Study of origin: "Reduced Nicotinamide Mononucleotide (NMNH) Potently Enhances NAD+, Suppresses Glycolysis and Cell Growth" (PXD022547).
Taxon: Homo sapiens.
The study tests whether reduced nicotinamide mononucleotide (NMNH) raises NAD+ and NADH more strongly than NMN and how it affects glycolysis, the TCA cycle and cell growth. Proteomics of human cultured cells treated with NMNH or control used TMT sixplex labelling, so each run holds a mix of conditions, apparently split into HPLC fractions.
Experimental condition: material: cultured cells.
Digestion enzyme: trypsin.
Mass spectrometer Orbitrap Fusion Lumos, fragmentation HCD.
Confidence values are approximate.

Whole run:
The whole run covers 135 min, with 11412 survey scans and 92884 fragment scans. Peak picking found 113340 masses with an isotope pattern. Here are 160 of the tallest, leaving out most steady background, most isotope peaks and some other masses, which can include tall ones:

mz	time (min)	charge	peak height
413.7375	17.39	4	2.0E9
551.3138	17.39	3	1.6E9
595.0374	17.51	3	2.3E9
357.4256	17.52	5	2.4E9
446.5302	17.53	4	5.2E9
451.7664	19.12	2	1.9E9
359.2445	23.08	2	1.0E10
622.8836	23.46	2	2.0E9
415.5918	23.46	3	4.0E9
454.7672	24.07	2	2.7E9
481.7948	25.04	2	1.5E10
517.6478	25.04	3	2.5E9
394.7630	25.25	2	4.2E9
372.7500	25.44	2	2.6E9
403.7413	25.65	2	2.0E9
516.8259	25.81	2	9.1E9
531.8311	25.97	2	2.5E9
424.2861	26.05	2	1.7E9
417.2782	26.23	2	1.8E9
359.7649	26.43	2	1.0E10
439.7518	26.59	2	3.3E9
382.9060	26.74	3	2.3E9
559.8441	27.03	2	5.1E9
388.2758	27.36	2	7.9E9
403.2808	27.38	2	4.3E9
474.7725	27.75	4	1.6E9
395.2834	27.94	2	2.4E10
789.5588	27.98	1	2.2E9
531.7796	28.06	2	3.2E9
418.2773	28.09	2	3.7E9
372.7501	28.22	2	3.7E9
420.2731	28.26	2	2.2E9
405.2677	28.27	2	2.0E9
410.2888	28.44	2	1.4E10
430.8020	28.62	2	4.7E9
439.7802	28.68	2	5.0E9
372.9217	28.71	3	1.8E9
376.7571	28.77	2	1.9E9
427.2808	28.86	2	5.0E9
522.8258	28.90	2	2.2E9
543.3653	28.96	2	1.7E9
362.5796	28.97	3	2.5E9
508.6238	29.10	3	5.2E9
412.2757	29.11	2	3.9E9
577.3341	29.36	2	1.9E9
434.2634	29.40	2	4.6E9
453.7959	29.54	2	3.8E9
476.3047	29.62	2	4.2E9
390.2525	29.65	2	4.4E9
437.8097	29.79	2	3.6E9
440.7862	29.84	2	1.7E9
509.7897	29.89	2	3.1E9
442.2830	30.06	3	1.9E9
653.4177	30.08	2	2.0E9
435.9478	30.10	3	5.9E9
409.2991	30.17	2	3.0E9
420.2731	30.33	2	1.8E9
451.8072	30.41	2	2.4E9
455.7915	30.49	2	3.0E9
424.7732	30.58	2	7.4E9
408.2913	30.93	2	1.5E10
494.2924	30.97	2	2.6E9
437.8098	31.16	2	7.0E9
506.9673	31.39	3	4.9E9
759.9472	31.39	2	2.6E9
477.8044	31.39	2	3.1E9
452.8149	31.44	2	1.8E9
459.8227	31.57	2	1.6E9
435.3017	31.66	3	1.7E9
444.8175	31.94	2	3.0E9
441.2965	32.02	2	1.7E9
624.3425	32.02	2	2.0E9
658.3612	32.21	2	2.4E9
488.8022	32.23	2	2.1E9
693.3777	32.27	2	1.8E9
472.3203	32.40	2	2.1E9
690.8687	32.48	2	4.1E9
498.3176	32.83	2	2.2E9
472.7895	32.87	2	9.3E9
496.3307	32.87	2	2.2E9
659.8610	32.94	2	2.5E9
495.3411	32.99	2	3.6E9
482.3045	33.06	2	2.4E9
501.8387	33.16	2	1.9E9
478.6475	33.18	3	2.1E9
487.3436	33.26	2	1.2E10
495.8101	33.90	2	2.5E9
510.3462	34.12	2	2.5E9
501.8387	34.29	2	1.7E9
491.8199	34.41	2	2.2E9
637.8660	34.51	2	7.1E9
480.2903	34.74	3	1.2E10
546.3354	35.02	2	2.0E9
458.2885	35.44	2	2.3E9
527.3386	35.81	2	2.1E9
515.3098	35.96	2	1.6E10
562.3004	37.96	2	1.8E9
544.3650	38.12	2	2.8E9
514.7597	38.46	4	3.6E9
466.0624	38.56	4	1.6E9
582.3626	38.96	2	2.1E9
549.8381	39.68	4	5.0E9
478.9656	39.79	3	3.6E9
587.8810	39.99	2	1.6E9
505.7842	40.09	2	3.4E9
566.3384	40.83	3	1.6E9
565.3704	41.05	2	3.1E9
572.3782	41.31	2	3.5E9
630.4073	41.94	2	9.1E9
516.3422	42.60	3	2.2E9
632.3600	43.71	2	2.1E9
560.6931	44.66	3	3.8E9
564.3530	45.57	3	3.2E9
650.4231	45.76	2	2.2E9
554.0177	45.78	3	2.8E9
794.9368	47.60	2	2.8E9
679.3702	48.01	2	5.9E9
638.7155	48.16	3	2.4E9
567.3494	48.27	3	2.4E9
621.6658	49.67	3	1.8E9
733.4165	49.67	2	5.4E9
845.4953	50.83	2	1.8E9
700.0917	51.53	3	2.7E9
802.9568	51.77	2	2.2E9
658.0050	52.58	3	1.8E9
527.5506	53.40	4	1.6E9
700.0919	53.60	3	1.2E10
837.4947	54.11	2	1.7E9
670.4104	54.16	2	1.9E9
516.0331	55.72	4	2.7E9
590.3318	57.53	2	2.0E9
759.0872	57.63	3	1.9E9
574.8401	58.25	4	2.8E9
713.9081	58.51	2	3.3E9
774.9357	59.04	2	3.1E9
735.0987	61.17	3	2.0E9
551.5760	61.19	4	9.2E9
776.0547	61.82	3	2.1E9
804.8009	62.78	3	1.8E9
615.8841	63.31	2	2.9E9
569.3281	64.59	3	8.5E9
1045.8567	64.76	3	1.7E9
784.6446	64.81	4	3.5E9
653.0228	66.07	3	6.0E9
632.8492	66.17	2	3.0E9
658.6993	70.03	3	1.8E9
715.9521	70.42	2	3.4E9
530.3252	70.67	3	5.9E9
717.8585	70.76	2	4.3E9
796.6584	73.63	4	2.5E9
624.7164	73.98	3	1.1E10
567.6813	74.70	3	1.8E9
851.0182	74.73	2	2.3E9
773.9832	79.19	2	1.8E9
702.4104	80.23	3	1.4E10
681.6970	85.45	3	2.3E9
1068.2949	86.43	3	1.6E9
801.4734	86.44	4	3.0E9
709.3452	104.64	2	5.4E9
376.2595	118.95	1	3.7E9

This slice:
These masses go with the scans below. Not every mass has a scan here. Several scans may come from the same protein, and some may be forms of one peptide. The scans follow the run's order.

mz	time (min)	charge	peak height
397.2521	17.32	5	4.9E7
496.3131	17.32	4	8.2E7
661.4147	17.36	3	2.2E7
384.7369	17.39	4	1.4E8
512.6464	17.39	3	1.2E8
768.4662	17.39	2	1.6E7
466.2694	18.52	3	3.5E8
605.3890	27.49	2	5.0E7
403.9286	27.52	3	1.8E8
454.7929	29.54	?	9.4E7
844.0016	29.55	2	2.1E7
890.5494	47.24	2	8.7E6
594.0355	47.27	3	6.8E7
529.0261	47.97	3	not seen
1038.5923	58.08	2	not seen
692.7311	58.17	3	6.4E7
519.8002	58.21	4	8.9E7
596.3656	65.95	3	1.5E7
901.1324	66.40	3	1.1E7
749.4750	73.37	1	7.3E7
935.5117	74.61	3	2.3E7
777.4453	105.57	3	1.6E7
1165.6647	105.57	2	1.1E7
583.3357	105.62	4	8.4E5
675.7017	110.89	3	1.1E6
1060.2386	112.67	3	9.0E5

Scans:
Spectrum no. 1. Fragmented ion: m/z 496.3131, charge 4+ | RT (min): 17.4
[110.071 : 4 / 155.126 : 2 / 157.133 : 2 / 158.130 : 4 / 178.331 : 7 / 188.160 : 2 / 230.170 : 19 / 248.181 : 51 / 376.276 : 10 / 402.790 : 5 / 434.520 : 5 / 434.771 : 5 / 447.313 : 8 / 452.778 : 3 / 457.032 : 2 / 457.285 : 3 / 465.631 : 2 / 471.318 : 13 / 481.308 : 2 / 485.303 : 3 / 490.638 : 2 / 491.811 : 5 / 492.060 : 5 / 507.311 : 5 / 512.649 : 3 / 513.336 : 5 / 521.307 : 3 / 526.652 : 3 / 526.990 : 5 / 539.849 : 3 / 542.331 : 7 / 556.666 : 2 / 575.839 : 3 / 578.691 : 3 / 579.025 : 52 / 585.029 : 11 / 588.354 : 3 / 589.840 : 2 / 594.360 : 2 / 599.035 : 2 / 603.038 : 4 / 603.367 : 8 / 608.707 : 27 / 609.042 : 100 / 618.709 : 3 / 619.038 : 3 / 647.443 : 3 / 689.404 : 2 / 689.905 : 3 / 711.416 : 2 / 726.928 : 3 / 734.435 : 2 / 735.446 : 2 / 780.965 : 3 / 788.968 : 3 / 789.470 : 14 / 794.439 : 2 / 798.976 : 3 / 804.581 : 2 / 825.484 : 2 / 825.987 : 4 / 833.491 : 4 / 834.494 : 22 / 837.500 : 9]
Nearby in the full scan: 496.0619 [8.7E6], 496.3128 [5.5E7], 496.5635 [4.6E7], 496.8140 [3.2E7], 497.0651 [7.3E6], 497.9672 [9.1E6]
Labelled peaks: [(110.071, "imm(H)"), (230.170, "tag ion"), (376.276, "y1"), (402.790, "y3(2+)"), (447.313, "y2"), (452.778, "b4(2+)"), (471.318, "y4(2+)"), (491.811, "parent-H2O(4+)"), (492.060, "parent-NH3(4+)"), (512.649, "b7(3+)"), (521.307, "b5(2+)"), (539.849, "y5(2+)"), (589.840, "b6(2+)"), (689.404, "y8-H2O(2+)"), (689.905, "y8-NH3(2+)"), (804.581, "y3")]
Peptide matches: {"[+229.1629]-K[+229.1629]TESHHK[+229.1629]AK[+229.1629]": 0.90}
Protein: Histone H2A type 2-A (H2AC18, Q6FI13) (or a close relative)

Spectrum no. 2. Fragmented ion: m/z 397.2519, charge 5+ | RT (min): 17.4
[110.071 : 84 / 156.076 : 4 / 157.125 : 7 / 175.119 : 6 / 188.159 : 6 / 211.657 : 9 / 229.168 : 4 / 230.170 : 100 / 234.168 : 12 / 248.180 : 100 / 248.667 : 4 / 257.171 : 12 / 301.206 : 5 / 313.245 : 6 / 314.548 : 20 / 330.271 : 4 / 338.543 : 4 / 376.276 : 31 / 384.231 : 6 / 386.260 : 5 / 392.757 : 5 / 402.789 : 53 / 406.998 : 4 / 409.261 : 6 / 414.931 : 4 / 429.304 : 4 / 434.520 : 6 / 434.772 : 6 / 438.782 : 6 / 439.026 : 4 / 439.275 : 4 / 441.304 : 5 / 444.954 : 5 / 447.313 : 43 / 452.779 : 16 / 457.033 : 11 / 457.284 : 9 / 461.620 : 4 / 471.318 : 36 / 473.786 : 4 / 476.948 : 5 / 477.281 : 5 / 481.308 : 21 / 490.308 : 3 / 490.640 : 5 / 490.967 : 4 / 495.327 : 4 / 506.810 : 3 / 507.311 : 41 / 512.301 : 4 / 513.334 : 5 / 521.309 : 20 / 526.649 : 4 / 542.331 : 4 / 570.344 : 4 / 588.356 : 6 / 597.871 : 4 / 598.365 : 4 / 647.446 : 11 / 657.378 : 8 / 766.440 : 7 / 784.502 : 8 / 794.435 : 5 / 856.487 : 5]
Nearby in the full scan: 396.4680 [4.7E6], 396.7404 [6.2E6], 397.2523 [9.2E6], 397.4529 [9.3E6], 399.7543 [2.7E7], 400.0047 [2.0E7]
The same neutral mass as scan 1, in a different charge state and at about the same time. Recurring here: that scan's b4(2+), b5(2+), y1, y2, y3(2+) and y4(2+).
Labelled peaks: [(110.071, "imm(H)"), (230.170, "tag ion"), (314.548, "y4(3+)"), (376.276, "y1"), (402.789, "y3(2+)"), (409.261, "b3(2+)"), (429.304, "y2-H2O"), (447.313, "y2"), (452.779, "b4(2+)"), (471.318, "y4(2+)"), (512.301, "b5-H2O(2+)"), (521.309, "b5(2+)")]
Peptide matches: {"[+229.1629]-K[+229.1629]TESHHK[+229.1629]AK[+229.1629]": 0.99}
Protein: Histone H2A type 2-A (H2AC18, Q6FI13) (or a close relative)

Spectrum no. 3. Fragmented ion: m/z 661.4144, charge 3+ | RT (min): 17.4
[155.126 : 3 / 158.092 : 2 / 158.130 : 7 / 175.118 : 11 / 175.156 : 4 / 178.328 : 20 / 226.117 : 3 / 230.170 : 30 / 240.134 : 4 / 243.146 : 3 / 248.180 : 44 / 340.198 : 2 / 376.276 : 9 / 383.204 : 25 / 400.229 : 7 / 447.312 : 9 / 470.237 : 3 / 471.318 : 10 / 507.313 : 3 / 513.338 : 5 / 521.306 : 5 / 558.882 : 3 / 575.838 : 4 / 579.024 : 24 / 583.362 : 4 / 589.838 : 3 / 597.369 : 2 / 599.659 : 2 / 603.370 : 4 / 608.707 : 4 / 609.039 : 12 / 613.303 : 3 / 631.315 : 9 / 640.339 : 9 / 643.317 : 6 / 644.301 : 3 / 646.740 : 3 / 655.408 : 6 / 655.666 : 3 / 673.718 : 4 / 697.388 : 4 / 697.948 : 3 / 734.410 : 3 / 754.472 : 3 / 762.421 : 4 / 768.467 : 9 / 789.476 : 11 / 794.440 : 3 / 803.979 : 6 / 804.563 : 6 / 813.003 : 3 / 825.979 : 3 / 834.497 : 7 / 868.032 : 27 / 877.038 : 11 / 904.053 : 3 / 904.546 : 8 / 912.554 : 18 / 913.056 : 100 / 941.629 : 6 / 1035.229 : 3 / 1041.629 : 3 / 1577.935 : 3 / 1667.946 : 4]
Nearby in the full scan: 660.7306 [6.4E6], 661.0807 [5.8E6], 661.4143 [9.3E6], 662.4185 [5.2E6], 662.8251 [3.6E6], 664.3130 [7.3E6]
Same neutral mass as scan 2, at another charge and at about the same time. Recurring here: that scan's b5(2+), y1, y2 and y4(2+).
Labelled peaks: [(230.170, "tag ion"), (376.276, "y1"), (447.312, "y2"), (471.318, "y4(2+)"), (521.306, "b5(2+)"), (583.362, "y6(2+)"), (589.838, "b6(2+)"), (655.408, "parent-H2O(3+)"), (768.467, "b7(2+)"), (803.979, "b8(2+)"), (804.563, "y3"), (904.546, "b4"), (941.629, "y4")]
Peptide matches: {"[+229.1629]-K[+229.1629]TESHHK[+229.1629]AK[+229.1629]": 0.90}
Protein: Histone H2A type 2-A (H2AC18, Q6FI13) (or a close relative)

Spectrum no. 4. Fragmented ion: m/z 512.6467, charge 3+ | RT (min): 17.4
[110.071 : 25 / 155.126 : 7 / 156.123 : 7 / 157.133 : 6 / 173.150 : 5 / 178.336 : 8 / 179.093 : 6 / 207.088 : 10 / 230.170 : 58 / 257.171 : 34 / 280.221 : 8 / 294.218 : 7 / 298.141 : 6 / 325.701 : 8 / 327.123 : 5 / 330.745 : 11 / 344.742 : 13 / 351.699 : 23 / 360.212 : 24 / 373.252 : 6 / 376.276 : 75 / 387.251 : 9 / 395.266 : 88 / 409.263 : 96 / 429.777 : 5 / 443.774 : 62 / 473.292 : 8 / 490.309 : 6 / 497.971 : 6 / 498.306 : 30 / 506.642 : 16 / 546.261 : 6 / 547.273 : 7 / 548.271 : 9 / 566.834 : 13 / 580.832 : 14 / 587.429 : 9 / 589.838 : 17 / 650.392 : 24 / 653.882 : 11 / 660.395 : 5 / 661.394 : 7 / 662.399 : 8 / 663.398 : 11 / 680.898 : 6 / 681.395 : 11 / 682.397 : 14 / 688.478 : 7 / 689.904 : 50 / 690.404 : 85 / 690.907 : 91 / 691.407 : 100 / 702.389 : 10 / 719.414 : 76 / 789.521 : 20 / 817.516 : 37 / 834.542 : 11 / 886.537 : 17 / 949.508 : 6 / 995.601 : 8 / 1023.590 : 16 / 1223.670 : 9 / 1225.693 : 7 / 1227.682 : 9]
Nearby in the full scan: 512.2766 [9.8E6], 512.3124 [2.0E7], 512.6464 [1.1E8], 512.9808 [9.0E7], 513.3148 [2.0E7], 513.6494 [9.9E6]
Relative to scan 3, this peptide measures about 446.30 Da lighter. Shared peaks include that scan's y1. Shifted by that mass, divided by the ion's charge: scan 3's b8(2+) to 580.832 (b6(2+) here), y6(2+) to 360.212 (y4(2+) here).
Labelled peaks: [(110.071, "imm(H)"), (179.093, "int. S[-18.0106]H-CO"), (207.088, "int. S[-18.0106]H"), (230.170, "tag ion"), (257.171, "y2(2+)"), (294.218, "b1(2+)"), (325.701, "y3(2+)"), (344.742, "b2(2+)"), (351.699, "y4-NH3(2+)"), (360.212, "y4(2+)"), (376.276, "y1"), (409.263, "b3(2+)"), (443.774, "b4(2+)"), (506.642, "parent-H2O(3+)"), (580.832, "b6(2+)"), (587.429, "b1"), (650.392, "y3"), (688.478, "b2"), (702.389, "y4-NH3"), (719.414, "y4"), (789.521, "a3"), (817.516, "b3"), (886.537, "b4"), (949.508, "y6"), (995.601, "a5"), (1023.590, "b5")]
Peptide matches: {"[+229.1629]-K[+229.1629]TES[-18.0106]HHK[+229.1629]": 0.90}
Protein: Histone H2A type 2-A (H2AC18, Q6FI13) (or a close relative)

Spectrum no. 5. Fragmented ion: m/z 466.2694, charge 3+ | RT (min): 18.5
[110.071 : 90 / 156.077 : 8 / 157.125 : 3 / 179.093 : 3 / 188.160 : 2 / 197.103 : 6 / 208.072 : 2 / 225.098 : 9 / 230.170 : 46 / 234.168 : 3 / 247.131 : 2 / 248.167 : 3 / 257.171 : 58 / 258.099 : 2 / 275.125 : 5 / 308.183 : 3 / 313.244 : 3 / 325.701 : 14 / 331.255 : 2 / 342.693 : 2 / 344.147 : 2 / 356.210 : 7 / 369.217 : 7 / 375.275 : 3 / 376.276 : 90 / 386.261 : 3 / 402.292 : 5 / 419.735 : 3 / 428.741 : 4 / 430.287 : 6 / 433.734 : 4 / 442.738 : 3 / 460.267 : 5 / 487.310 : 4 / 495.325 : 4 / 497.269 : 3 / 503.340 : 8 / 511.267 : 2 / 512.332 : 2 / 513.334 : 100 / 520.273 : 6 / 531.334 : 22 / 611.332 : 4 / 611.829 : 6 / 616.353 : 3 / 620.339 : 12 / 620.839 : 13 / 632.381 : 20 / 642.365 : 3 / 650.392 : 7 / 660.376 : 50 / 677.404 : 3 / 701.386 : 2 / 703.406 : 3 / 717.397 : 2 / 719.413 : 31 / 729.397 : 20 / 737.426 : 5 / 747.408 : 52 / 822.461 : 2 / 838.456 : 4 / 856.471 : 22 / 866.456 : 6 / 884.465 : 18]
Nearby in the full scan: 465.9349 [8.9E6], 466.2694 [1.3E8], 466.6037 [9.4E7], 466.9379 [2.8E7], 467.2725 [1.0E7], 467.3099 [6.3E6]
Compared with scan 4, this peptide measures about 139.13 Da lighter. Shared peaks include that scan's y1, y2(2+), y3 and y3(2+). Moved by the same mass, divided by the ion's charge: that scan's b4 to 747.408, b5 to 884.465, b6(2+) to 511.267.
Labelled peaks: [(110.071, "imm(H)"), (197.103, "int. SH-CO"), (225.098, "int. SH"), (230.170, "tag ion"), (247.131, "int. HH-CO"), (257.171, "y2(2+)"), (275.125, "int. HH"), (325.701, "y3(2+)"), (369.217, "y4(2+)"), (376.276, "y1"), (402.292, "a1"), (430.287, "b1"), (433.734, "y5(2+)"), (442.738, "b5(2+)"), (460.267, "parent-H2O(3+)"), (495.325, "y2-H2O"), (503.340, "a2"), (511.267, "b6(2+)"), (513.334, "y2"), (531.334, "b2"), (632.381, "a3"), (642.365, "b3-H2O"), (650.392, "y3"), (660.376, "b3"), (719.413, "y4-H2O"), (729.397, "b4-H2O"), (737.426, "y4"), (747.408, "b4"), (856.471, "a5"), (884.465, "b5")]
Peptide matches: {"[+229.1629]-K[+72.0211]TESHHK[+229.1629]": 0.75, "anything else": 0.25}
Protein: Histone H2A type 2-A (H2AC18, Q6FI13) (or a close relative), if the peptide is right

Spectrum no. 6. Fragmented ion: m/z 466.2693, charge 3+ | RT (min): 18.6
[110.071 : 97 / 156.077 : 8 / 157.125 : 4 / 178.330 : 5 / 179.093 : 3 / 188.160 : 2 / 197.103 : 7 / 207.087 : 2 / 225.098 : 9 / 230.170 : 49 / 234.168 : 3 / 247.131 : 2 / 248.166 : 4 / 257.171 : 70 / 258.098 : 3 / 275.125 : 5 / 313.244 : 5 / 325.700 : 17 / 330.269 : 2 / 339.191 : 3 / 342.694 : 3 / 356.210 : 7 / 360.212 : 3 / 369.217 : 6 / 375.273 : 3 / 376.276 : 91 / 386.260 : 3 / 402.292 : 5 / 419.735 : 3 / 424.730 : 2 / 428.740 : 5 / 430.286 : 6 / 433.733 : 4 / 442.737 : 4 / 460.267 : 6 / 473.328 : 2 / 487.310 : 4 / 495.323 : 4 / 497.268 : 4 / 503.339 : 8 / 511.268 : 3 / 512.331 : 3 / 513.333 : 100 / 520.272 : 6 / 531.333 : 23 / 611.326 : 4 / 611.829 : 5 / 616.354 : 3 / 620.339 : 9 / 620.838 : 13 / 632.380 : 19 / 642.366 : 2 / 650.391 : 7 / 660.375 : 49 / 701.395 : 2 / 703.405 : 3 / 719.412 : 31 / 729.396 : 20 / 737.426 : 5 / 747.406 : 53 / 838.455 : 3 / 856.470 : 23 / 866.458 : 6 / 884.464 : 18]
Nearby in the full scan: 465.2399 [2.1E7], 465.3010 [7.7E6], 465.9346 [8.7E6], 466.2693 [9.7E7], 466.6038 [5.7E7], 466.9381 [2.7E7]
Relative to scan 4, the neutral mass is about 139.13 Da lighter. Shared peaks include that scan's y1, y2(2+), y3 and y3(2+). Moved by the same mass, divided by the ion's charge: that scan's b4 to 747.406, b5 to 884.464, b6(2+) to 511.268.
Labelled peaks: [(110.071, "imm(H)"), (197.103, "int. SH-CO"), (207.087, "int. SH-H2O"), (225.098, "int. SH"), (230.170, "tag ion"), (247.131, "int. HH-CO"), (257.171, "y2(2+)"), (275.125, "int. HH"), (325.700, "y3(2+)"), (360.212, "y4-H2O(2+)"), (369.217, "y4(2+)"), (376.276, "y1"), (402.292, "a1"), (424.730, "y5-H2O(2+)"), (430.286, "b1"), (433.733, "y5(2+)"), (442.737, "b5(2+)"), (460.267, "parent-H2O(3+)"), (495.323, "y2-H2O"), (503.339, "a2"), (511.268, "b6(2+)"), (513.333, "y2"), (531.333, "b2"), (632.380, "a3"), (642.366, "b3-H2O"), (650.391, "y3"), (660.375, "b3"), (719.412, "y4-H2O"), (729.396, "b4-H2O"), (737.426, "y4"), (747.406, "b4"), (856.470, "a5"), (866.458, "y5"), (884.464, "b5")]
Peptide matches: {"[+229.1629]-K[+72.0211]TESHHK[+229.1629]": 0.75, "anything else": 0.25}
Protein: Histone H2A type 2-A (H2AC18, Q6FI13) (or a close relative), if the peptide is right

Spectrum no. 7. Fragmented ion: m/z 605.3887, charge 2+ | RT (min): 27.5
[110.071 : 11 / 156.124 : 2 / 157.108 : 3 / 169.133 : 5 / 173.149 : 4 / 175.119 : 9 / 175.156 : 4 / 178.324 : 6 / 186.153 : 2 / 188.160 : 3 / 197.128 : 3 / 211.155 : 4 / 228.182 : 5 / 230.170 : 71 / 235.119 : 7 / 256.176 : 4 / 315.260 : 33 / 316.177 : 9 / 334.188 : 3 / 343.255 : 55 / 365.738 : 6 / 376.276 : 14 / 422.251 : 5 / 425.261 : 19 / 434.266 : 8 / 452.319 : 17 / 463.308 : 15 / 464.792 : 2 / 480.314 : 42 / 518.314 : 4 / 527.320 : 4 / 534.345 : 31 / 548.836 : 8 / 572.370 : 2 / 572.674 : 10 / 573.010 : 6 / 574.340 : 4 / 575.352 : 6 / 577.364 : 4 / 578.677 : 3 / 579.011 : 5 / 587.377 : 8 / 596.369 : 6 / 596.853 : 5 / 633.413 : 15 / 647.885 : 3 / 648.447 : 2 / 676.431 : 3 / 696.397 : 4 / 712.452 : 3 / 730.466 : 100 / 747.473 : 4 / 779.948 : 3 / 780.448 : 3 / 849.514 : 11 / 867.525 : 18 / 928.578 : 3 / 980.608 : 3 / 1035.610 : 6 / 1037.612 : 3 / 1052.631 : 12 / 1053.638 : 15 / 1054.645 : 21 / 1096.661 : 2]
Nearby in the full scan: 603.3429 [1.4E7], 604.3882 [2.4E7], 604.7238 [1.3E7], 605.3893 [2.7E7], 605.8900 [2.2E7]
Labelled peaks: [(110.071, "imm(H)"), (169.133, "int. PV-CO"), (197.128, "int. PV"), (230.170, "tag ion"), (235.119, "int. HP"), (315.260, "a1"), (334.188, "int. HPV"), (343.255, "b1"), (365.738, "y5(2+)"), (376.276, "y1"), (425.261, "y6-H2O(2+)"), (434.266, "y6(2+)"), (452.319, "a2"), (463.308, "y2"), (480.314, "b2"), (534.345, "y3"), (577.364, "b3"), (633.413, "y4"), (676.431, "b4"), (712.452, "y5-H2O"), (730.466, "y5"), (747.473, "b5"), (849.514, "y6-H2O"), (867.525, "y6")]
Peptide matches: {"[+229.1629]-IHPVASK[+229.1629]": 0.99}
Protein: Uridine 5'-monophosphate synthase (UMPS, P11172)

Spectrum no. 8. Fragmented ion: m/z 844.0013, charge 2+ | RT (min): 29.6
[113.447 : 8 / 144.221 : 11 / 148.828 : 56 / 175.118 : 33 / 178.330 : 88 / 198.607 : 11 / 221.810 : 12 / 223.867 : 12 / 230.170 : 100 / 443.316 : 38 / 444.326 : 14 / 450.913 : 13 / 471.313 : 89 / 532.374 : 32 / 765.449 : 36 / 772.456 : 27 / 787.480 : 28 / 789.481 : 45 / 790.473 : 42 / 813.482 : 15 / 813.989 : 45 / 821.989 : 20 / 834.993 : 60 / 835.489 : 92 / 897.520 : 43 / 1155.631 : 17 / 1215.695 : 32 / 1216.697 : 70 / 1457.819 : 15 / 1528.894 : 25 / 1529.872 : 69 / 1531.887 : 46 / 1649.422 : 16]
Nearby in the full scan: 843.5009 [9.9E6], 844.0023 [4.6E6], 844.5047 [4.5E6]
Labelled peaks: none
Peptide matches: unknown

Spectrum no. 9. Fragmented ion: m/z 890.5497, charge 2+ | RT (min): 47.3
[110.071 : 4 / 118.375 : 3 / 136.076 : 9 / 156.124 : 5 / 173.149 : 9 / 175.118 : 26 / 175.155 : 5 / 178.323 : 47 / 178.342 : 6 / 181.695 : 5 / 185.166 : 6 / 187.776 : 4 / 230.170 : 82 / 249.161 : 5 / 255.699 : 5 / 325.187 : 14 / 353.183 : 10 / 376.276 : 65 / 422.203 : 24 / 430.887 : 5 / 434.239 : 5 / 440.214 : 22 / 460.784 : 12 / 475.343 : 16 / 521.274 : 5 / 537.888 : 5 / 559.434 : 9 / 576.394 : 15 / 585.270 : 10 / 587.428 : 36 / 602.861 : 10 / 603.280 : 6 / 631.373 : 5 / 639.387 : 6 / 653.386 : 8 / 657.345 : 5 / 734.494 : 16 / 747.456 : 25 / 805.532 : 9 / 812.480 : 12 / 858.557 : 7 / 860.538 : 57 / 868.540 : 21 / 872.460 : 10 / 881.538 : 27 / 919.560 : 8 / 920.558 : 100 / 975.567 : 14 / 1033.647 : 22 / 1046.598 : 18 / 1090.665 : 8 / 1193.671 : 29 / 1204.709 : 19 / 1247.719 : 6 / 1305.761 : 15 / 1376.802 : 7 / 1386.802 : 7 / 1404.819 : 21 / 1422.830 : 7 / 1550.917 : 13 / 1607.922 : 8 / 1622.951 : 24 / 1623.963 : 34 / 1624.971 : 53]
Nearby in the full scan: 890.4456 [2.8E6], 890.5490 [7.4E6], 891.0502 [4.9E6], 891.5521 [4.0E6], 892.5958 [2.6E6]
Labelled peaks: [(230.170, "tag ion"), (376.276, "y1"), (475.343, "y2"), (559.434, "a1"), (576.394, "y3"), (587.428, "b1"), (602.861, "b7(2+)"), (653.386, "b8(2+)"), (734.494, "b2"), (747.456, "y5"), (805.532, "b3"), (860.538, "y6"), (881.538, "parent-H2O(2+)"), (920.558, "b4"), (975.567, "y7"), (1033.647, "b5"), (1046.598, "y8"), (1090.665, "b6"), (1193.671, "y9"), (1204.709, "b7"), (1305.761, "b8"), (1386.802, "b9-H2O"), (1404.819, "b9")]
Peptide matches: {"[+229.1629]-K[+229.1629]FADIGNTVK[+229.1629]": 0.99}
Protein: Uridine 5'-monophosphate synthase (UMPS, P11172)

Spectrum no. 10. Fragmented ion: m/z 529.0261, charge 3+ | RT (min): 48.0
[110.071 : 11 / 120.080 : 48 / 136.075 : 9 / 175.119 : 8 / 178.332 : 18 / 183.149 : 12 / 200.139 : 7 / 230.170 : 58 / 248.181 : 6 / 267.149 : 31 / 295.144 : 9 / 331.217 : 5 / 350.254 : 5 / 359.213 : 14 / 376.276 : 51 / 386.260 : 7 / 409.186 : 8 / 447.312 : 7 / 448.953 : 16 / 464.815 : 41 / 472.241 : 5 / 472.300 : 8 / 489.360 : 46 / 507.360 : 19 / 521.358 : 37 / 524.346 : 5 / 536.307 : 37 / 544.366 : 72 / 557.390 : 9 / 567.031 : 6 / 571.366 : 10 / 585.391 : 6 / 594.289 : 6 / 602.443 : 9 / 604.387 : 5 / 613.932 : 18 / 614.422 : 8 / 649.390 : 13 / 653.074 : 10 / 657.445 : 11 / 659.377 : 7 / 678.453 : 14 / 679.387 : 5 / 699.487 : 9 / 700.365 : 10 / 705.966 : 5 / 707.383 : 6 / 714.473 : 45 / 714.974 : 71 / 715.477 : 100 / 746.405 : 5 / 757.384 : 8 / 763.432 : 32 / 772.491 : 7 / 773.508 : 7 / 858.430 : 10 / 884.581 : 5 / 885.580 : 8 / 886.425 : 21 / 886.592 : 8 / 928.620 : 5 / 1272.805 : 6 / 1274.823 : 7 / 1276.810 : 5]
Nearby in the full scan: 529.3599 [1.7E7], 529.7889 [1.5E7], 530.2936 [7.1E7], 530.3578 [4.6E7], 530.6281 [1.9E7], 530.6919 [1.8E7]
Labelled peaks: [(230.170, "tag ion"), (331.217, "a1"), (350.254, "y4(2+)"), (359.213, "b1"), (376.276, "y1"), (472.300, "b2"), (489.360, "y2"), (557.390, "y6(2+)"), (613.932, "y7(2+)"), (699.487, "y4"), (886.592, "b4")]
Peptide matches: {"[+229.1629]-ELGK[+229.1629]LPLK[+229.1629]": 0.55, "anything else": 0.45}
Protein: ATP-dependent RNA helicase DHX33 (DHX33, Q9H6R0), if the peptide is right

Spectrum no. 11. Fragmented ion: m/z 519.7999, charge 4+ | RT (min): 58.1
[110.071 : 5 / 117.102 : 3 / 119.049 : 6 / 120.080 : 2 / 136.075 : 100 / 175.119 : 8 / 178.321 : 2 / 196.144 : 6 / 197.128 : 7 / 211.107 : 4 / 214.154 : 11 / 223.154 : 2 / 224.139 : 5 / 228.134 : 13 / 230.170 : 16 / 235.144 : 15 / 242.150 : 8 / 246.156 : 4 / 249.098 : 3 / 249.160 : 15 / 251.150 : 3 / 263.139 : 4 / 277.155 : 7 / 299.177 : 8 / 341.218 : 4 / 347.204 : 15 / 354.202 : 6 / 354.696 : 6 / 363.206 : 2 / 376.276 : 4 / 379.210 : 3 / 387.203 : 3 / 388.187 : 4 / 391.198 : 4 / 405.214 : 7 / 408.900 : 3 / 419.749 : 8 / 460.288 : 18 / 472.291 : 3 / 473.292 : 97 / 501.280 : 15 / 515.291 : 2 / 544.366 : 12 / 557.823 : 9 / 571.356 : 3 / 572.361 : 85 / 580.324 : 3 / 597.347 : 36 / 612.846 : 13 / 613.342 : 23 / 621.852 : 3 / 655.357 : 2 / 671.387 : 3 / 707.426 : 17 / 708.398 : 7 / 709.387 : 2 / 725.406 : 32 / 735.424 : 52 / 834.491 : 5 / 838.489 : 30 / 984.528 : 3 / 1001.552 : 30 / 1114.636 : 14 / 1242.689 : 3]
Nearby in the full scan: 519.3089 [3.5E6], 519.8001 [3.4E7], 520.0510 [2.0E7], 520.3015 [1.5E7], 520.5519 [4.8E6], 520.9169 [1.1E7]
Labelled peaks: [(110.071, "imm(H)"), (136.075, "imm(Y)"), (175.119, "y1"), (214.154, "int. QL-CO"), (223.154, "int. HL-CO"), (228.134, "int. VQ"), (230.170, "tag ion"), (235.144, "int. VY-CO"), (242.150, "int. QL"), (246.156, "y2"), (249.160, "int. LY-CO"), (251.150, "int. HL"), (263.139, "int. VY"), (277.155, "int. LY"), (299.177, "y5(2+)"), (341.218, "int. VQL"), (347.204, "y3"), (354.202, "y6-H2O(2+)"), (354.696, "y6-NH3(2+)"), (363.206, "y6(2+)"), (379.210, "int. LQH"), (391.198, "int. YVQ"), (405.214, "int. QLY"), (419.749, "y7(2+)"), (460.288, "y4"), (473.292, "b2"), (501.280, "y8(2+)"), (544.366, "a3"), (557.823, "y9(2+)"), (572.361, "b3"), (580.324, "y5-NH3"), (597.347, "y5"), (612.846, "y10-H2O(2+)"), (613.342, "y10-NH3(2+)"), (621.852, "y10(2+)"), (671.387, "y11(2+)"), (707.426, "a4"), (725.406, "y6"), (735.424, "b4"), (834.491, "b5"), (838.489, "y7"), (984.528, "y8-NH3"), (1001.552, "y8"), (1114.636, "y9"), (1242.689, "y10")]
Peptide matches: {"K[+229.1629]DVYVQLYLQHLTAR": 0.99}
Protein: Lamina-associated polypeptide 2, isoform alpha (TMPO, P42166)

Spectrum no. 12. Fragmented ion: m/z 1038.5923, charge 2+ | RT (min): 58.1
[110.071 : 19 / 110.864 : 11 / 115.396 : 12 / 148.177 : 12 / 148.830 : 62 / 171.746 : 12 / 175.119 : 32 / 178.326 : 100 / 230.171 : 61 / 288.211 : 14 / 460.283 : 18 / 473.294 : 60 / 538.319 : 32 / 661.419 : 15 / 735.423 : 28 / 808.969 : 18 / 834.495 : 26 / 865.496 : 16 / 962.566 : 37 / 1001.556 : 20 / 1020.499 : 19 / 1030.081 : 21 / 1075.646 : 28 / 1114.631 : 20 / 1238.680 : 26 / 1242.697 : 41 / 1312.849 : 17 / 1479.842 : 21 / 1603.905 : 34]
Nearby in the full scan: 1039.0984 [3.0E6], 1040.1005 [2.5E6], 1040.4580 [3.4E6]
The same neutral mass as scan 11, at another charge and at about the same time. The peaks in common include that scan's b2, b4, b5, y1, y4, y8, y9 and y10.
Labelled peaks: [(110.071, "imm(H)"), (175.119, "y1"), (230.171, "tag ion"), (460.283, "y4"), (473.294, "b2"), (538.319, "b7(2+)"), (735.423, "b4"), (808.969, "b11(2+)"), (834.495, "b5"), (865.496, "b12(2+)"), (962.566, "b6"), (1001.556, "y8"), (1030.081, "parent-NH3(2+)"), (1075.646, "b7"), (1114.631, "y9"), (1238.680, "b8"), (1242.697, "y10"), (1479.842, "b10"), (1603.905, "y13")]
Peptide matches: {"K[+229.1629]DVYVQLYLQHLTAR": 0.65, "[+229.1629]-KDVYVQLYLQHLTAR": 0.30}
The peaks do not settle the modification site.
Protein: Lamina-associated polypeptide 2, isoform alpha (TMPO, P42166)

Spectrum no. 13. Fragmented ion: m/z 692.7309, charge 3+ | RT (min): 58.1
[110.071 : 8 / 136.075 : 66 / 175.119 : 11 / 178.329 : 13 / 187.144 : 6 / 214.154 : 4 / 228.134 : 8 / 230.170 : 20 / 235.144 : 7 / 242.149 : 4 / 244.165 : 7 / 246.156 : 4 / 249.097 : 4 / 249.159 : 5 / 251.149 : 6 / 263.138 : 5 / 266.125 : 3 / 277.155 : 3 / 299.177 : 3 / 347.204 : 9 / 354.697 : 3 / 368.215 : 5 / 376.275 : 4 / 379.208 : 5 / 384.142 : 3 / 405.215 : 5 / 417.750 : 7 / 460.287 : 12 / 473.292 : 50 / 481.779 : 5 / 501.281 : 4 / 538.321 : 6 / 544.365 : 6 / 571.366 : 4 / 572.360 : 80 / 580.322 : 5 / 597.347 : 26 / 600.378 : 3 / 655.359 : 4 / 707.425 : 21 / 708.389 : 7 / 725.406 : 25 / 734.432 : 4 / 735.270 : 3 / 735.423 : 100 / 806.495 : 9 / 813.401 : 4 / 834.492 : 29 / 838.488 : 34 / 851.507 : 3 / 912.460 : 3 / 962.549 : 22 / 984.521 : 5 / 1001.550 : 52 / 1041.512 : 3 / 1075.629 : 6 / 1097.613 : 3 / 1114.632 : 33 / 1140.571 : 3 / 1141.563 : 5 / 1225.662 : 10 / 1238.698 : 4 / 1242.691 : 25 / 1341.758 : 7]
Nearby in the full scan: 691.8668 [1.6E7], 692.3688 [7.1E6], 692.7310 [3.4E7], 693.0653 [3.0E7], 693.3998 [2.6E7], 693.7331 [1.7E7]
The same neutral mass as scan 11, at another charge and at about the same time. The peaks in common include scan 11's y5, y5(2+), y6, y7, y8, y8(2+), y9 and y10.
Labelled peaks: [(110.071, "imm(H)"), (136.075, "imm(Y)"), (175.119, "y1"), (214.154, "int. QL-CO"), (228.134, "int. VQ"), (230.170, "tag ion"), (235.144, "int. VY-CO"), (242.149, "int. QL"), (246.156, "y2"), (249.159, "int. LY-CO"), (251.149, "int. HL"), (263.138, "int. VY"), (266.125, "int. QH"), (277.155, "int. LY"), (299.177, "y5(2+)"), (347.204, "y3"), (354.697, "y6-NH3(2+)"), (368.215, "b4(2+)"), (379.208, "int. LQH"), (405.215, "int. QLY"), (417.750, "b5(2+)"), (460.287, "y4"), (473.292, "b2"), (481.779, "b6(2+)"), (501.281, "y8(2+)"), (538.321, "b7(2+)"), (544.365, "a3"), (572.360, "b3"), (580.322, "y5-NH3"), (597.347, "y5"), (707.425, "a4"), (725.406, "y6"), (735.423, "b4"), (806.495, "a5"), (834.492, "b5"), (838.488, "y7"), (962.549, "b6"), (984.521, "y8-NH3"), (1001.550, "y8"), (1075.629, "b7"), (1097.613, "y9-NH3"), (1114.632, "y9"), (1225.662, "y10-NH3"), (1238.698, "b8"), (1242.691, "y10"), (1341.758, "y11")]
Peptide matches: {"K[+229.1629]DVYVQLYLQHLTAR": 0.98}
Protein: Lamina-associated polypeptide 2, isoform alpha (TMPO, P42166)

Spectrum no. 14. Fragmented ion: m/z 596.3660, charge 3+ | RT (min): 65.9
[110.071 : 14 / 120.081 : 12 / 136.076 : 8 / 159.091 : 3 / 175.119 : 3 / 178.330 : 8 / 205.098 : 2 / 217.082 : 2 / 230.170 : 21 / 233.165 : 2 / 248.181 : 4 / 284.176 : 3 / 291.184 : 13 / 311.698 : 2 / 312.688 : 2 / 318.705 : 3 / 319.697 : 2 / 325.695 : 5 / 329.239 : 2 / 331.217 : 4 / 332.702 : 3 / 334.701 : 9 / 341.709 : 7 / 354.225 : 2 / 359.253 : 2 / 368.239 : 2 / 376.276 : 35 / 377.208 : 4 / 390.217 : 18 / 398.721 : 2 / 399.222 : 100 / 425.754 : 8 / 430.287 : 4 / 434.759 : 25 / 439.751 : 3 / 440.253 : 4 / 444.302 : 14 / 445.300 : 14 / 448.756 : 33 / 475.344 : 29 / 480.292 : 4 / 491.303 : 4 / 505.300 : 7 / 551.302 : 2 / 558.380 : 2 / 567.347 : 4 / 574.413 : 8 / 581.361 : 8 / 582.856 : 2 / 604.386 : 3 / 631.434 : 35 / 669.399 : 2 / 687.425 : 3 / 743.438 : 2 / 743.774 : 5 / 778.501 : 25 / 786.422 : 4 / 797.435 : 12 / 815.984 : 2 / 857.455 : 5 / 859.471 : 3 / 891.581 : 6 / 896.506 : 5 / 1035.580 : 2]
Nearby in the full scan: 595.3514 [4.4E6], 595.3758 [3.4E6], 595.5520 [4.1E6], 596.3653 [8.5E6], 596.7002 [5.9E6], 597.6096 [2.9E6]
Labelled peaks: [(110.071, "imm(H)"), (120.081, "imm(F)"), (205.098, "int. FG"), (217.082, "int. TD"), (230.170, "tag ion"), (291.184, "b3(2+)"), (331.217, "b1"), (332.702, "b4-H2O(2+)"), (341.709, "b4(2+)"), (359.253, "y1-NH3"), (376.276, "y1"), (390.217, "b5-H2O(2+)"), (399.222, "b5(2+)"), (439.751, "b6-H2O(2+)"), (440.253, "b6-H2O(2+) 13C"), (444.302, "b2"), (448.756, "b6(2+)"), (475.344, "y2"), (505.300, "b7(2+)"), (574.413, "y3"), (581.361, "b3"), (631.434, "y4"), (778.501, "y5"), (797.435, "b5"), (891.581, "y6"), (896.506, "b6")]
Peptide matches: {"[+229.1629]-TIHTDVLFGVVK[+229.1629]": 0.99}
Protein: ATP-dependent RNA helicase DHX33 (DHX33, Q9H6R0)

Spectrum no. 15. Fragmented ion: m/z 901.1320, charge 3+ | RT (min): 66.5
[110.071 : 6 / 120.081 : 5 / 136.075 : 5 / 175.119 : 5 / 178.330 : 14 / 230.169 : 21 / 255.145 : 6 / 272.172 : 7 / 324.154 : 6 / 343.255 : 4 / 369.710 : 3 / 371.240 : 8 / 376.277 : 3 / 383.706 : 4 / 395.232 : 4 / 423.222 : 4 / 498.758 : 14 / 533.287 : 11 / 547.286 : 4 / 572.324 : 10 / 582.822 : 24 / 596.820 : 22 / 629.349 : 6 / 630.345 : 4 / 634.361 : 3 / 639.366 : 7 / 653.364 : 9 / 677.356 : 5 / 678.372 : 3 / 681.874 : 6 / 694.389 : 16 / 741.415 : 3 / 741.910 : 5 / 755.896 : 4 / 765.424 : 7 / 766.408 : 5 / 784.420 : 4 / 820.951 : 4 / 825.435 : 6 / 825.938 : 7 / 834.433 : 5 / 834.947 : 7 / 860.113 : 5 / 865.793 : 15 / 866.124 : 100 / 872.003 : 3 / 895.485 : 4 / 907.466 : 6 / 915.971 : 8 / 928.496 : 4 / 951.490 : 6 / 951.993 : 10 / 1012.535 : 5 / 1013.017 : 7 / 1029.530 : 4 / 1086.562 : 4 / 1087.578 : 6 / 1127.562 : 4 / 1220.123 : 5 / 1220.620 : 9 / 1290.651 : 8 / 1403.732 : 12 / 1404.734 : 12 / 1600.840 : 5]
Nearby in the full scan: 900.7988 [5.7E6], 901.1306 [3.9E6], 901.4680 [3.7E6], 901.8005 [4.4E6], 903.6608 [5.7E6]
Labelled peaks: none
Peptide matches: unknown

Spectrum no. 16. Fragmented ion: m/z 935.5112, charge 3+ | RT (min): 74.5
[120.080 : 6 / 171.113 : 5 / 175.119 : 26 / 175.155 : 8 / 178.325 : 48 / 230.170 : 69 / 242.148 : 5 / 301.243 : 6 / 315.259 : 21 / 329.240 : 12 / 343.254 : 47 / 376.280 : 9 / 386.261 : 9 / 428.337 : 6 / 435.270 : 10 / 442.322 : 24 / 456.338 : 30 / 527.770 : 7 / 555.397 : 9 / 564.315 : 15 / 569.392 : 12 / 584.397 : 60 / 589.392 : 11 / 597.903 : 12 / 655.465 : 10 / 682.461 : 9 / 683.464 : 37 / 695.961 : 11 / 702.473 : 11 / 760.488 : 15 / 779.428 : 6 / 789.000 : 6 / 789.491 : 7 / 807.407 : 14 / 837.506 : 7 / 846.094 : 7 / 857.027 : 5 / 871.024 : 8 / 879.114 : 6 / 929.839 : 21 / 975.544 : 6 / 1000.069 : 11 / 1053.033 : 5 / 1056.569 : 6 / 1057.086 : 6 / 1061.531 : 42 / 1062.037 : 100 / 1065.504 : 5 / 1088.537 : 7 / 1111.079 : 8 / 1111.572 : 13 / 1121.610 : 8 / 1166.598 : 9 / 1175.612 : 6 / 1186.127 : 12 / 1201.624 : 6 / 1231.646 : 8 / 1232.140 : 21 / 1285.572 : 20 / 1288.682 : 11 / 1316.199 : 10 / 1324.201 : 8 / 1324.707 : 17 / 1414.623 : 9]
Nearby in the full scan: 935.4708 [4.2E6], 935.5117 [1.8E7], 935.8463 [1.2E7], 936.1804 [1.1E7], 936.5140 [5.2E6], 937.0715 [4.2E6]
Labelled peaks: [(120.080, "imm(F)"), (175.119, "y1"), (230.170, "tag ion"), (242.148, "int. IQ"), (315.259, "a1"), (343.254, "b1"), (428.337, "a2"), (435.270, "y3"), (456.338, "b2"), (564.315, "y4"), (569.392, "b6(2+)"), (584.397, "b3"), (589.392, "b7-NH3(2+)"), (597.903, "b7(2+)"), (683.464, "b4"), (695.961, "b9(2+)"), (760.488, "b10(2+)"), (789.000, "b11(2+)"), (807.407, "y6"), (837.506, "int. PK[+229.1629]GPVE"), (929.839, "parent-NH3(3+)"), (1053.033, "y16-NH3(2+)"), (1061.531, "y16(2+)"), (1062.037, "y16(2+) 13C"), (1065.504, "y8"), (1111.079, "y17(2+)"), (1111.572, "y17(2+) 13C"), (1166.598, "y18-NH3(2+)"), (1231.646, "y19(2+)"), (1232.140, "y19(2+) 13C"), (1285.572, "y10"), (1414.623, "y11")]
Peptide matches: {"[+229.1629]-LIQVPK[+229.1629]GPVEGYEENEEFLR": 0.99}
Protein: Multifunctional methyltransferase subunit TRM112-like protein (TRMT112, Q9UI30)

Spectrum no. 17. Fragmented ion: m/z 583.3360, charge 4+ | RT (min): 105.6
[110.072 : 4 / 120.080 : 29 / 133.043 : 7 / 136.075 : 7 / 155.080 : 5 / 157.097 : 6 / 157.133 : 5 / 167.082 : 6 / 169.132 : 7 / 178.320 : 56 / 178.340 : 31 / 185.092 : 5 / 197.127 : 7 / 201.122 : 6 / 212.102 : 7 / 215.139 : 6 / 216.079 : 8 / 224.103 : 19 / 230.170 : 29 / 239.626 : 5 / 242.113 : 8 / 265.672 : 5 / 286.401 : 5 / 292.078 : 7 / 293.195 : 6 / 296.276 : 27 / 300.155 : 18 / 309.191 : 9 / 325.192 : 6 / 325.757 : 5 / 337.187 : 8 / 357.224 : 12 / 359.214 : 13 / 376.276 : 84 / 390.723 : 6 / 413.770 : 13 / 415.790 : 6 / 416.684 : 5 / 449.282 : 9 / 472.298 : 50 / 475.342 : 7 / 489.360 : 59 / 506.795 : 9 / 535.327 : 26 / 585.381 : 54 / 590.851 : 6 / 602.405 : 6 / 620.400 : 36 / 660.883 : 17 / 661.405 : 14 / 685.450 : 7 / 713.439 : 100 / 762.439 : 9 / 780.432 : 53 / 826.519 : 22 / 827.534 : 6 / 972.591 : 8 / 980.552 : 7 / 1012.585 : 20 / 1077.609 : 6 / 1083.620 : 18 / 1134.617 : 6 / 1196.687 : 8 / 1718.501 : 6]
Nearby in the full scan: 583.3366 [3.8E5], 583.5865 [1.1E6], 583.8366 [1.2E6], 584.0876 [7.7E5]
Labelled peaks: [(133.043, "imm(C(cam))"), (155.080, "int. GP"), (157.097, "int. PS-CO"), (167.082, "int. PS-H2O"), (185.092, "int. PS"), (201.122, "int. SI"), (224.103, "int. GPS-H2O"), (230.170, "tag ion"), (242.113, "int. GPS"), (292.078, "int. C[+57.0215]M"), (300.155, "int. LAD"), (359.214, "b1"), (376.276, "y1"), (390.723, "y4(2+)"), (472.298, "b2"), (489.360, "y2"), (585.381, "b3"), (620.400, "y3"), (713.439, "b4"), (780.432, "y4"), (826.519, "b5"), (980.552, "y6"), (1012.585, "b7"), (1077.609, "y7"), (1083.620, "b8"), (1134.617, "y8"), (1196.687, "b9")]
Peptide matches: {"[+229.1629]-ELLQLADALGPSIC[+57.0215]MLK[+229.1629]": 0.99}
Protein: Uridine 5'-monophosphate synthase (UMPS, P11172)

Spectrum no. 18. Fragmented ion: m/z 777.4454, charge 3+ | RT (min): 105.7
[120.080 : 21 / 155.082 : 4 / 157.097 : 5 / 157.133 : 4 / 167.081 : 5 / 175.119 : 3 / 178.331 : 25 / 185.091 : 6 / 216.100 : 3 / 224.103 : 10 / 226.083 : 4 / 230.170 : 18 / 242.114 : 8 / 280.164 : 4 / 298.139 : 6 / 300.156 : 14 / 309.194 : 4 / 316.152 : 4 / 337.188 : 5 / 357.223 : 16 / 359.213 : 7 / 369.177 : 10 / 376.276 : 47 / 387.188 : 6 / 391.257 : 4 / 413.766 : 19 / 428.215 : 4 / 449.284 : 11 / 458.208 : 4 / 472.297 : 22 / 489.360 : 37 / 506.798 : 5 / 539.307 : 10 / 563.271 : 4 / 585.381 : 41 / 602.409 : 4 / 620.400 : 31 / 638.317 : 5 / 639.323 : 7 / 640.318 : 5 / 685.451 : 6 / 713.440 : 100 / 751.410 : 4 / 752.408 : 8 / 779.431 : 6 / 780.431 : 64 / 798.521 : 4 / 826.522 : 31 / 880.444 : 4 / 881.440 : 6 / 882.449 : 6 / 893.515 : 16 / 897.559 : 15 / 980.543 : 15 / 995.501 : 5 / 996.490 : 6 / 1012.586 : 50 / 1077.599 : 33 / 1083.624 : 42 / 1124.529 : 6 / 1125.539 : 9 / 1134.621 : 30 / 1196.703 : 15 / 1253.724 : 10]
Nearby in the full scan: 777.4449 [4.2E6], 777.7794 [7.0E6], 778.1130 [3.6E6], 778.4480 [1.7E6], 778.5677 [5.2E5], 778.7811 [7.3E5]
The same neutral mass as scan 17, in a different charge state and at about the same time. Recurring here: scan 17's b9, y1, y2, y3, y4, y6, y7 and y8.
Labelled peaks: [(155.082, "int. GP"), (157.097, "int. PS-CO"), (167.081, "int. PS-H2O"), (185.091, "int. PS"), (224.103, "int. GPS-H2O"), (230.170, "tag ion"), (242.114, "int. GPS"), (300.156, "int. LAD"), (359.213, "b1"), (376.276, "y1"), (428.215, "int. QLAD"), (458.208, "int. PSIC[+57.0215]"), (472.297, "b2"), (489.360, "y2"), (539.307, "y7(2+)"), (585.381, "b3"), (620.400, "y3"), (713.440, "b4"), (780.431, "y4"), (826.522, "b5"), (893.515, "y5"), (897.559, "b6"), (980.543, "y6"), (1012.586, "b7"), (1077.599, "y7"), (1083.624, "b8"), (1134.621, "y8"), (1196.703, "b9"), (1253.724, "b10")]
Peptide matches: {"[+229.1629]-ELLQLADALGPSIC[+57.0215]MLK[+229.1629]": 0.99}
Protein: Uridine 5'-monophosphate synthase (UMPS, P11172)

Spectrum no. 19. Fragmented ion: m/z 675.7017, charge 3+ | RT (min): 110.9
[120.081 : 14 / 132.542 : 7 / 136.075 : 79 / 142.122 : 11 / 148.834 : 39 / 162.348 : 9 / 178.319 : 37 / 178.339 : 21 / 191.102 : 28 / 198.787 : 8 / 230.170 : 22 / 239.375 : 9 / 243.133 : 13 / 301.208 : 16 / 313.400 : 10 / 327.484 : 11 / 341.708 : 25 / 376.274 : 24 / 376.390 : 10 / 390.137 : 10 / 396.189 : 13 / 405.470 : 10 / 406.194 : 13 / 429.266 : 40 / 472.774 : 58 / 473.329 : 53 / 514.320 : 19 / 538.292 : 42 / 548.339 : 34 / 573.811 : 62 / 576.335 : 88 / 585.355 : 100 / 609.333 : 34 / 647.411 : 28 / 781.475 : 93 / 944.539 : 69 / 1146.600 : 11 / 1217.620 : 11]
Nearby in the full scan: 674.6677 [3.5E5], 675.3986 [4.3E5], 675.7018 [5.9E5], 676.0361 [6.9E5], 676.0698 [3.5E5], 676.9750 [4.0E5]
Labelled peaks: [(136.075, "imm(Y)"), (191.102, "y2"), (230.170, "tag ion"), (406.194, "int. LEY"), (514.320, "b4"), (585.355, "b5"), (781.475, "b7"), (944.539, "b8")]
Peptide matches: {"[+229.1629]-VGAGAPVYMAAVLEYLTA": 0.90}
Protein: Histone H2A type 2-A (H2AC18, Q6FI13) (or a close relative)

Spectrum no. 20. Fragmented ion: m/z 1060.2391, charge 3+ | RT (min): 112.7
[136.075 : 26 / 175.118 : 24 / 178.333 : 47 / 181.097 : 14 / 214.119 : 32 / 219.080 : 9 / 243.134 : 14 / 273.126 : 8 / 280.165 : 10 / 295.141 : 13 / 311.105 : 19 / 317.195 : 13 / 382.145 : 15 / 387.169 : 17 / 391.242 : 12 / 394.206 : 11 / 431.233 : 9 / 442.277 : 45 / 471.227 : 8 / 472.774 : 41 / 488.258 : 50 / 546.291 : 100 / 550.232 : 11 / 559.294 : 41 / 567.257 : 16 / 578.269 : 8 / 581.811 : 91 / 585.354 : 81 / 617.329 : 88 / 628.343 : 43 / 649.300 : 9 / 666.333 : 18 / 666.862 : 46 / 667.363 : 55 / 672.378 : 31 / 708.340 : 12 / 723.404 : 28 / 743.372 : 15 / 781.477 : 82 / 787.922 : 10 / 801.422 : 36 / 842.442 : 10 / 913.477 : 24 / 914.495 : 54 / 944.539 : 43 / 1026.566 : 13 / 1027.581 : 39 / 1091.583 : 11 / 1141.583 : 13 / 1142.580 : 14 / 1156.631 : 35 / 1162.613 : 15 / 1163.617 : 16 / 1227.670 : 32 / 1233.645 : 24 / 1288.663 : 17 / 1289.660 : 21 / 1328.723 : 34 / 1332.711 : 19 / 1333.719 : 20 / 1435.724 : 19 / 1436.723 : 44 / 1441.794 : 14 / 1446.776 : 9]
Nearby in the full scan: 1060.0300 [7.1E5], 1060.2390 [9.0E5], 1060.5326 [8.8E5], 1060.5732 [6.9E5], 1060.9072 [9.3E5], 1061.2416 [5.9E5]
Compared with scan 19, this peptide measures about 1153.61 Da heavier. The peaks in common include that scan's b5, b7 and b8.
Labelled peaks: [(136.075, "imm(Y)"), (175.118, "y1"), (219.080, "int. M[+15.9949]A"), (243.134, "int. LE"), (311.105, "int. YM[+15.9949]"), (317.195, "y3"), (382.145, "int. YM[+15.9949]A"), (431.233, "y4"), (471.227, "y5-NH3"), (488.258, "y5"), (559.294, "y6"), (585.354, "b5"), (649.300, "int. PVYM[+15.9949]AA"), (672.378, "y7"), (781.477, "b7"), (801.422, "y8"), (914.495, "y9"), (944.539, "b8"), (1027.581, "y10"), (1091.583, "b9"), (1156.631, "y11"), (1162.613, "b10"), (1163.617, "b10 13C"), (1227.670, "y12"), (1233.645, "b11"), (1288.663, "y24-H2O(2+)"), (1328.723, "y13"), (1332.711, "b12"), (1333.719, "b12 13C"), (1441.794, "y14")]
Peptide matches: {"[+229.1629]-VGAGAPVYM[+15.9949]AAVLEYLTAEILELAGNAAR": 0.99}
Protein: Histone H2A type 2-A (H2AC18, Q6FI13) (or a close relative)

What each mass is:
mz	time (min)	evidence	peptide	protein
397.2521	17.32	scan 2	[+229.1629]-K[+229.1629]TESHHK[+229.1629]AK[+229.1629]	H2AC18 (or a close relative)
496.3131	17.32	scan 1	[+229.1629]-K[+229.1629]TESHHK[+229.1629]AK[+229.1629]	H2AC18 (or a close relative)
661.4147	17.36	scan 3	[+229.1629]-K[+229.1629]TESHHK[+229.1629]AK[+229.1629]	H2AC18 (or a close relative)
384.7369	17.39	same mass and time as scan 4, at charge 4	[+229.1629]-K[+229.1629]TES[-18.0106]HHK[+229.1629]	H2AC18 (or a close relative)
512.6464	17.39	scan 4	[+229.1629]-K[+229.1629]TES[-18.0106]HHK[+229.1629]	H2AC18 (or a close relative)
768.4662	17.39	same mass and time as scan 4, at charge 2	[+229.1629]-K[+229.1629]TES[-18.0106]HHK[+229.1629]	H2AC18 (or a close relative)
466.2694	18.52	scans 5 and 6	[+229.1629]-K[+72.0211]TESHHK[+229.1629] (uncertain)	H2AC18 (or a close relative), if the peptide is right
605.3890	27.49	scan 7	[+229.1629]-IHPVASK[+229.1629]	UMPS
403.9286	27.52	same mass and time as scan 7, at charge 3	[+229.1629]-IHPVASK[+229.1629]	UMPS
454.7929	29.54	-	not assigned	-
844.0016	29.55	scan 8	not assigned	-
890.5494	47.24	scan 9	[+229.1629]-K[+229.1629]FADIGNTVK[+229.1629]	UMPS
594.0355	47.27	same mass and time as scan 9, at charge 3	[+229.1629]-K[+229.1629]FADIGNTVK[+229.1629]	UMPS
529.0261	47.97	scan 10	[+229.1629]-ELGK[+229.1629]LPLK[+229.1629] (uncertain)	DHX33, if the peptide is right
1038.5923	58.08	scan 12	K[+229.1629]DVYVQLYLQHLTAR (site uncertain)	TMPO
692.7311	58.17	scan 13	K[+229.1629]DVYVQLYLQHLTAR	TMPO
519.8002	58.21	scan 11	K[+229.1629]DVYVQLYLQHLTAR	TMPO
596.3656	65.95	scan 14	[+229.1629]-TIHTDVLFGVVK[+229.1629]	DHX33
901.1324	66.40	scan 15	not assigned	-
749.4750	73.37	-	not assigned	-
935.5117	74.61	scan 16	[+229.1629]-LIQVPK[+229.1629]GPVEGYEENEEFLR	TRMT112
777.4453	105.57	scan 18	[+229.1629]-ELLQLADALGPSIC[+57.0215]MLK[+229.1629]	UMPS
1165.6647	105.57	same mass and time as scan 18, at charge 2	[+229.1629]-ELLQLADALGPSIC[+57.0215]MLK[+229.1629]	UMPS
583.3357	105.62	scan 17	[+229.1629]-ELLQLADALGPSIC[+57.0215]MLK[+229.1629]	UMPS
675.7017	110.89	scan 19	[+229.1629]-VGAGAPVYMAAVLEYLTA	H2AC18 (or a close relative)
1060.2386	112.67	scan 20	[+229.1629]-VGAGAPVYM[+15.9949]AAVLEYLTAEILELAGNAAR	H2AC18 (or a close relative)

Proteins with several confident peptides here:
- Scans 1, 2, 3, 4, 19 and 20: 4 peptides of Histone H2A type 2-A (H2AC18, Q6FI13). These scans cover residues 44-72 and 120-128 of its 130 residues. Each could also come from a close relative. Scans 5 and 6 may belong here too.
- Scans 7, 9, 17 and 18: 3 peptides of Uridine 5'-monophosphate synthase (UMPS, P11172). These scans cover residues 236-242, 265-281 and 314-323 of its 480 residues.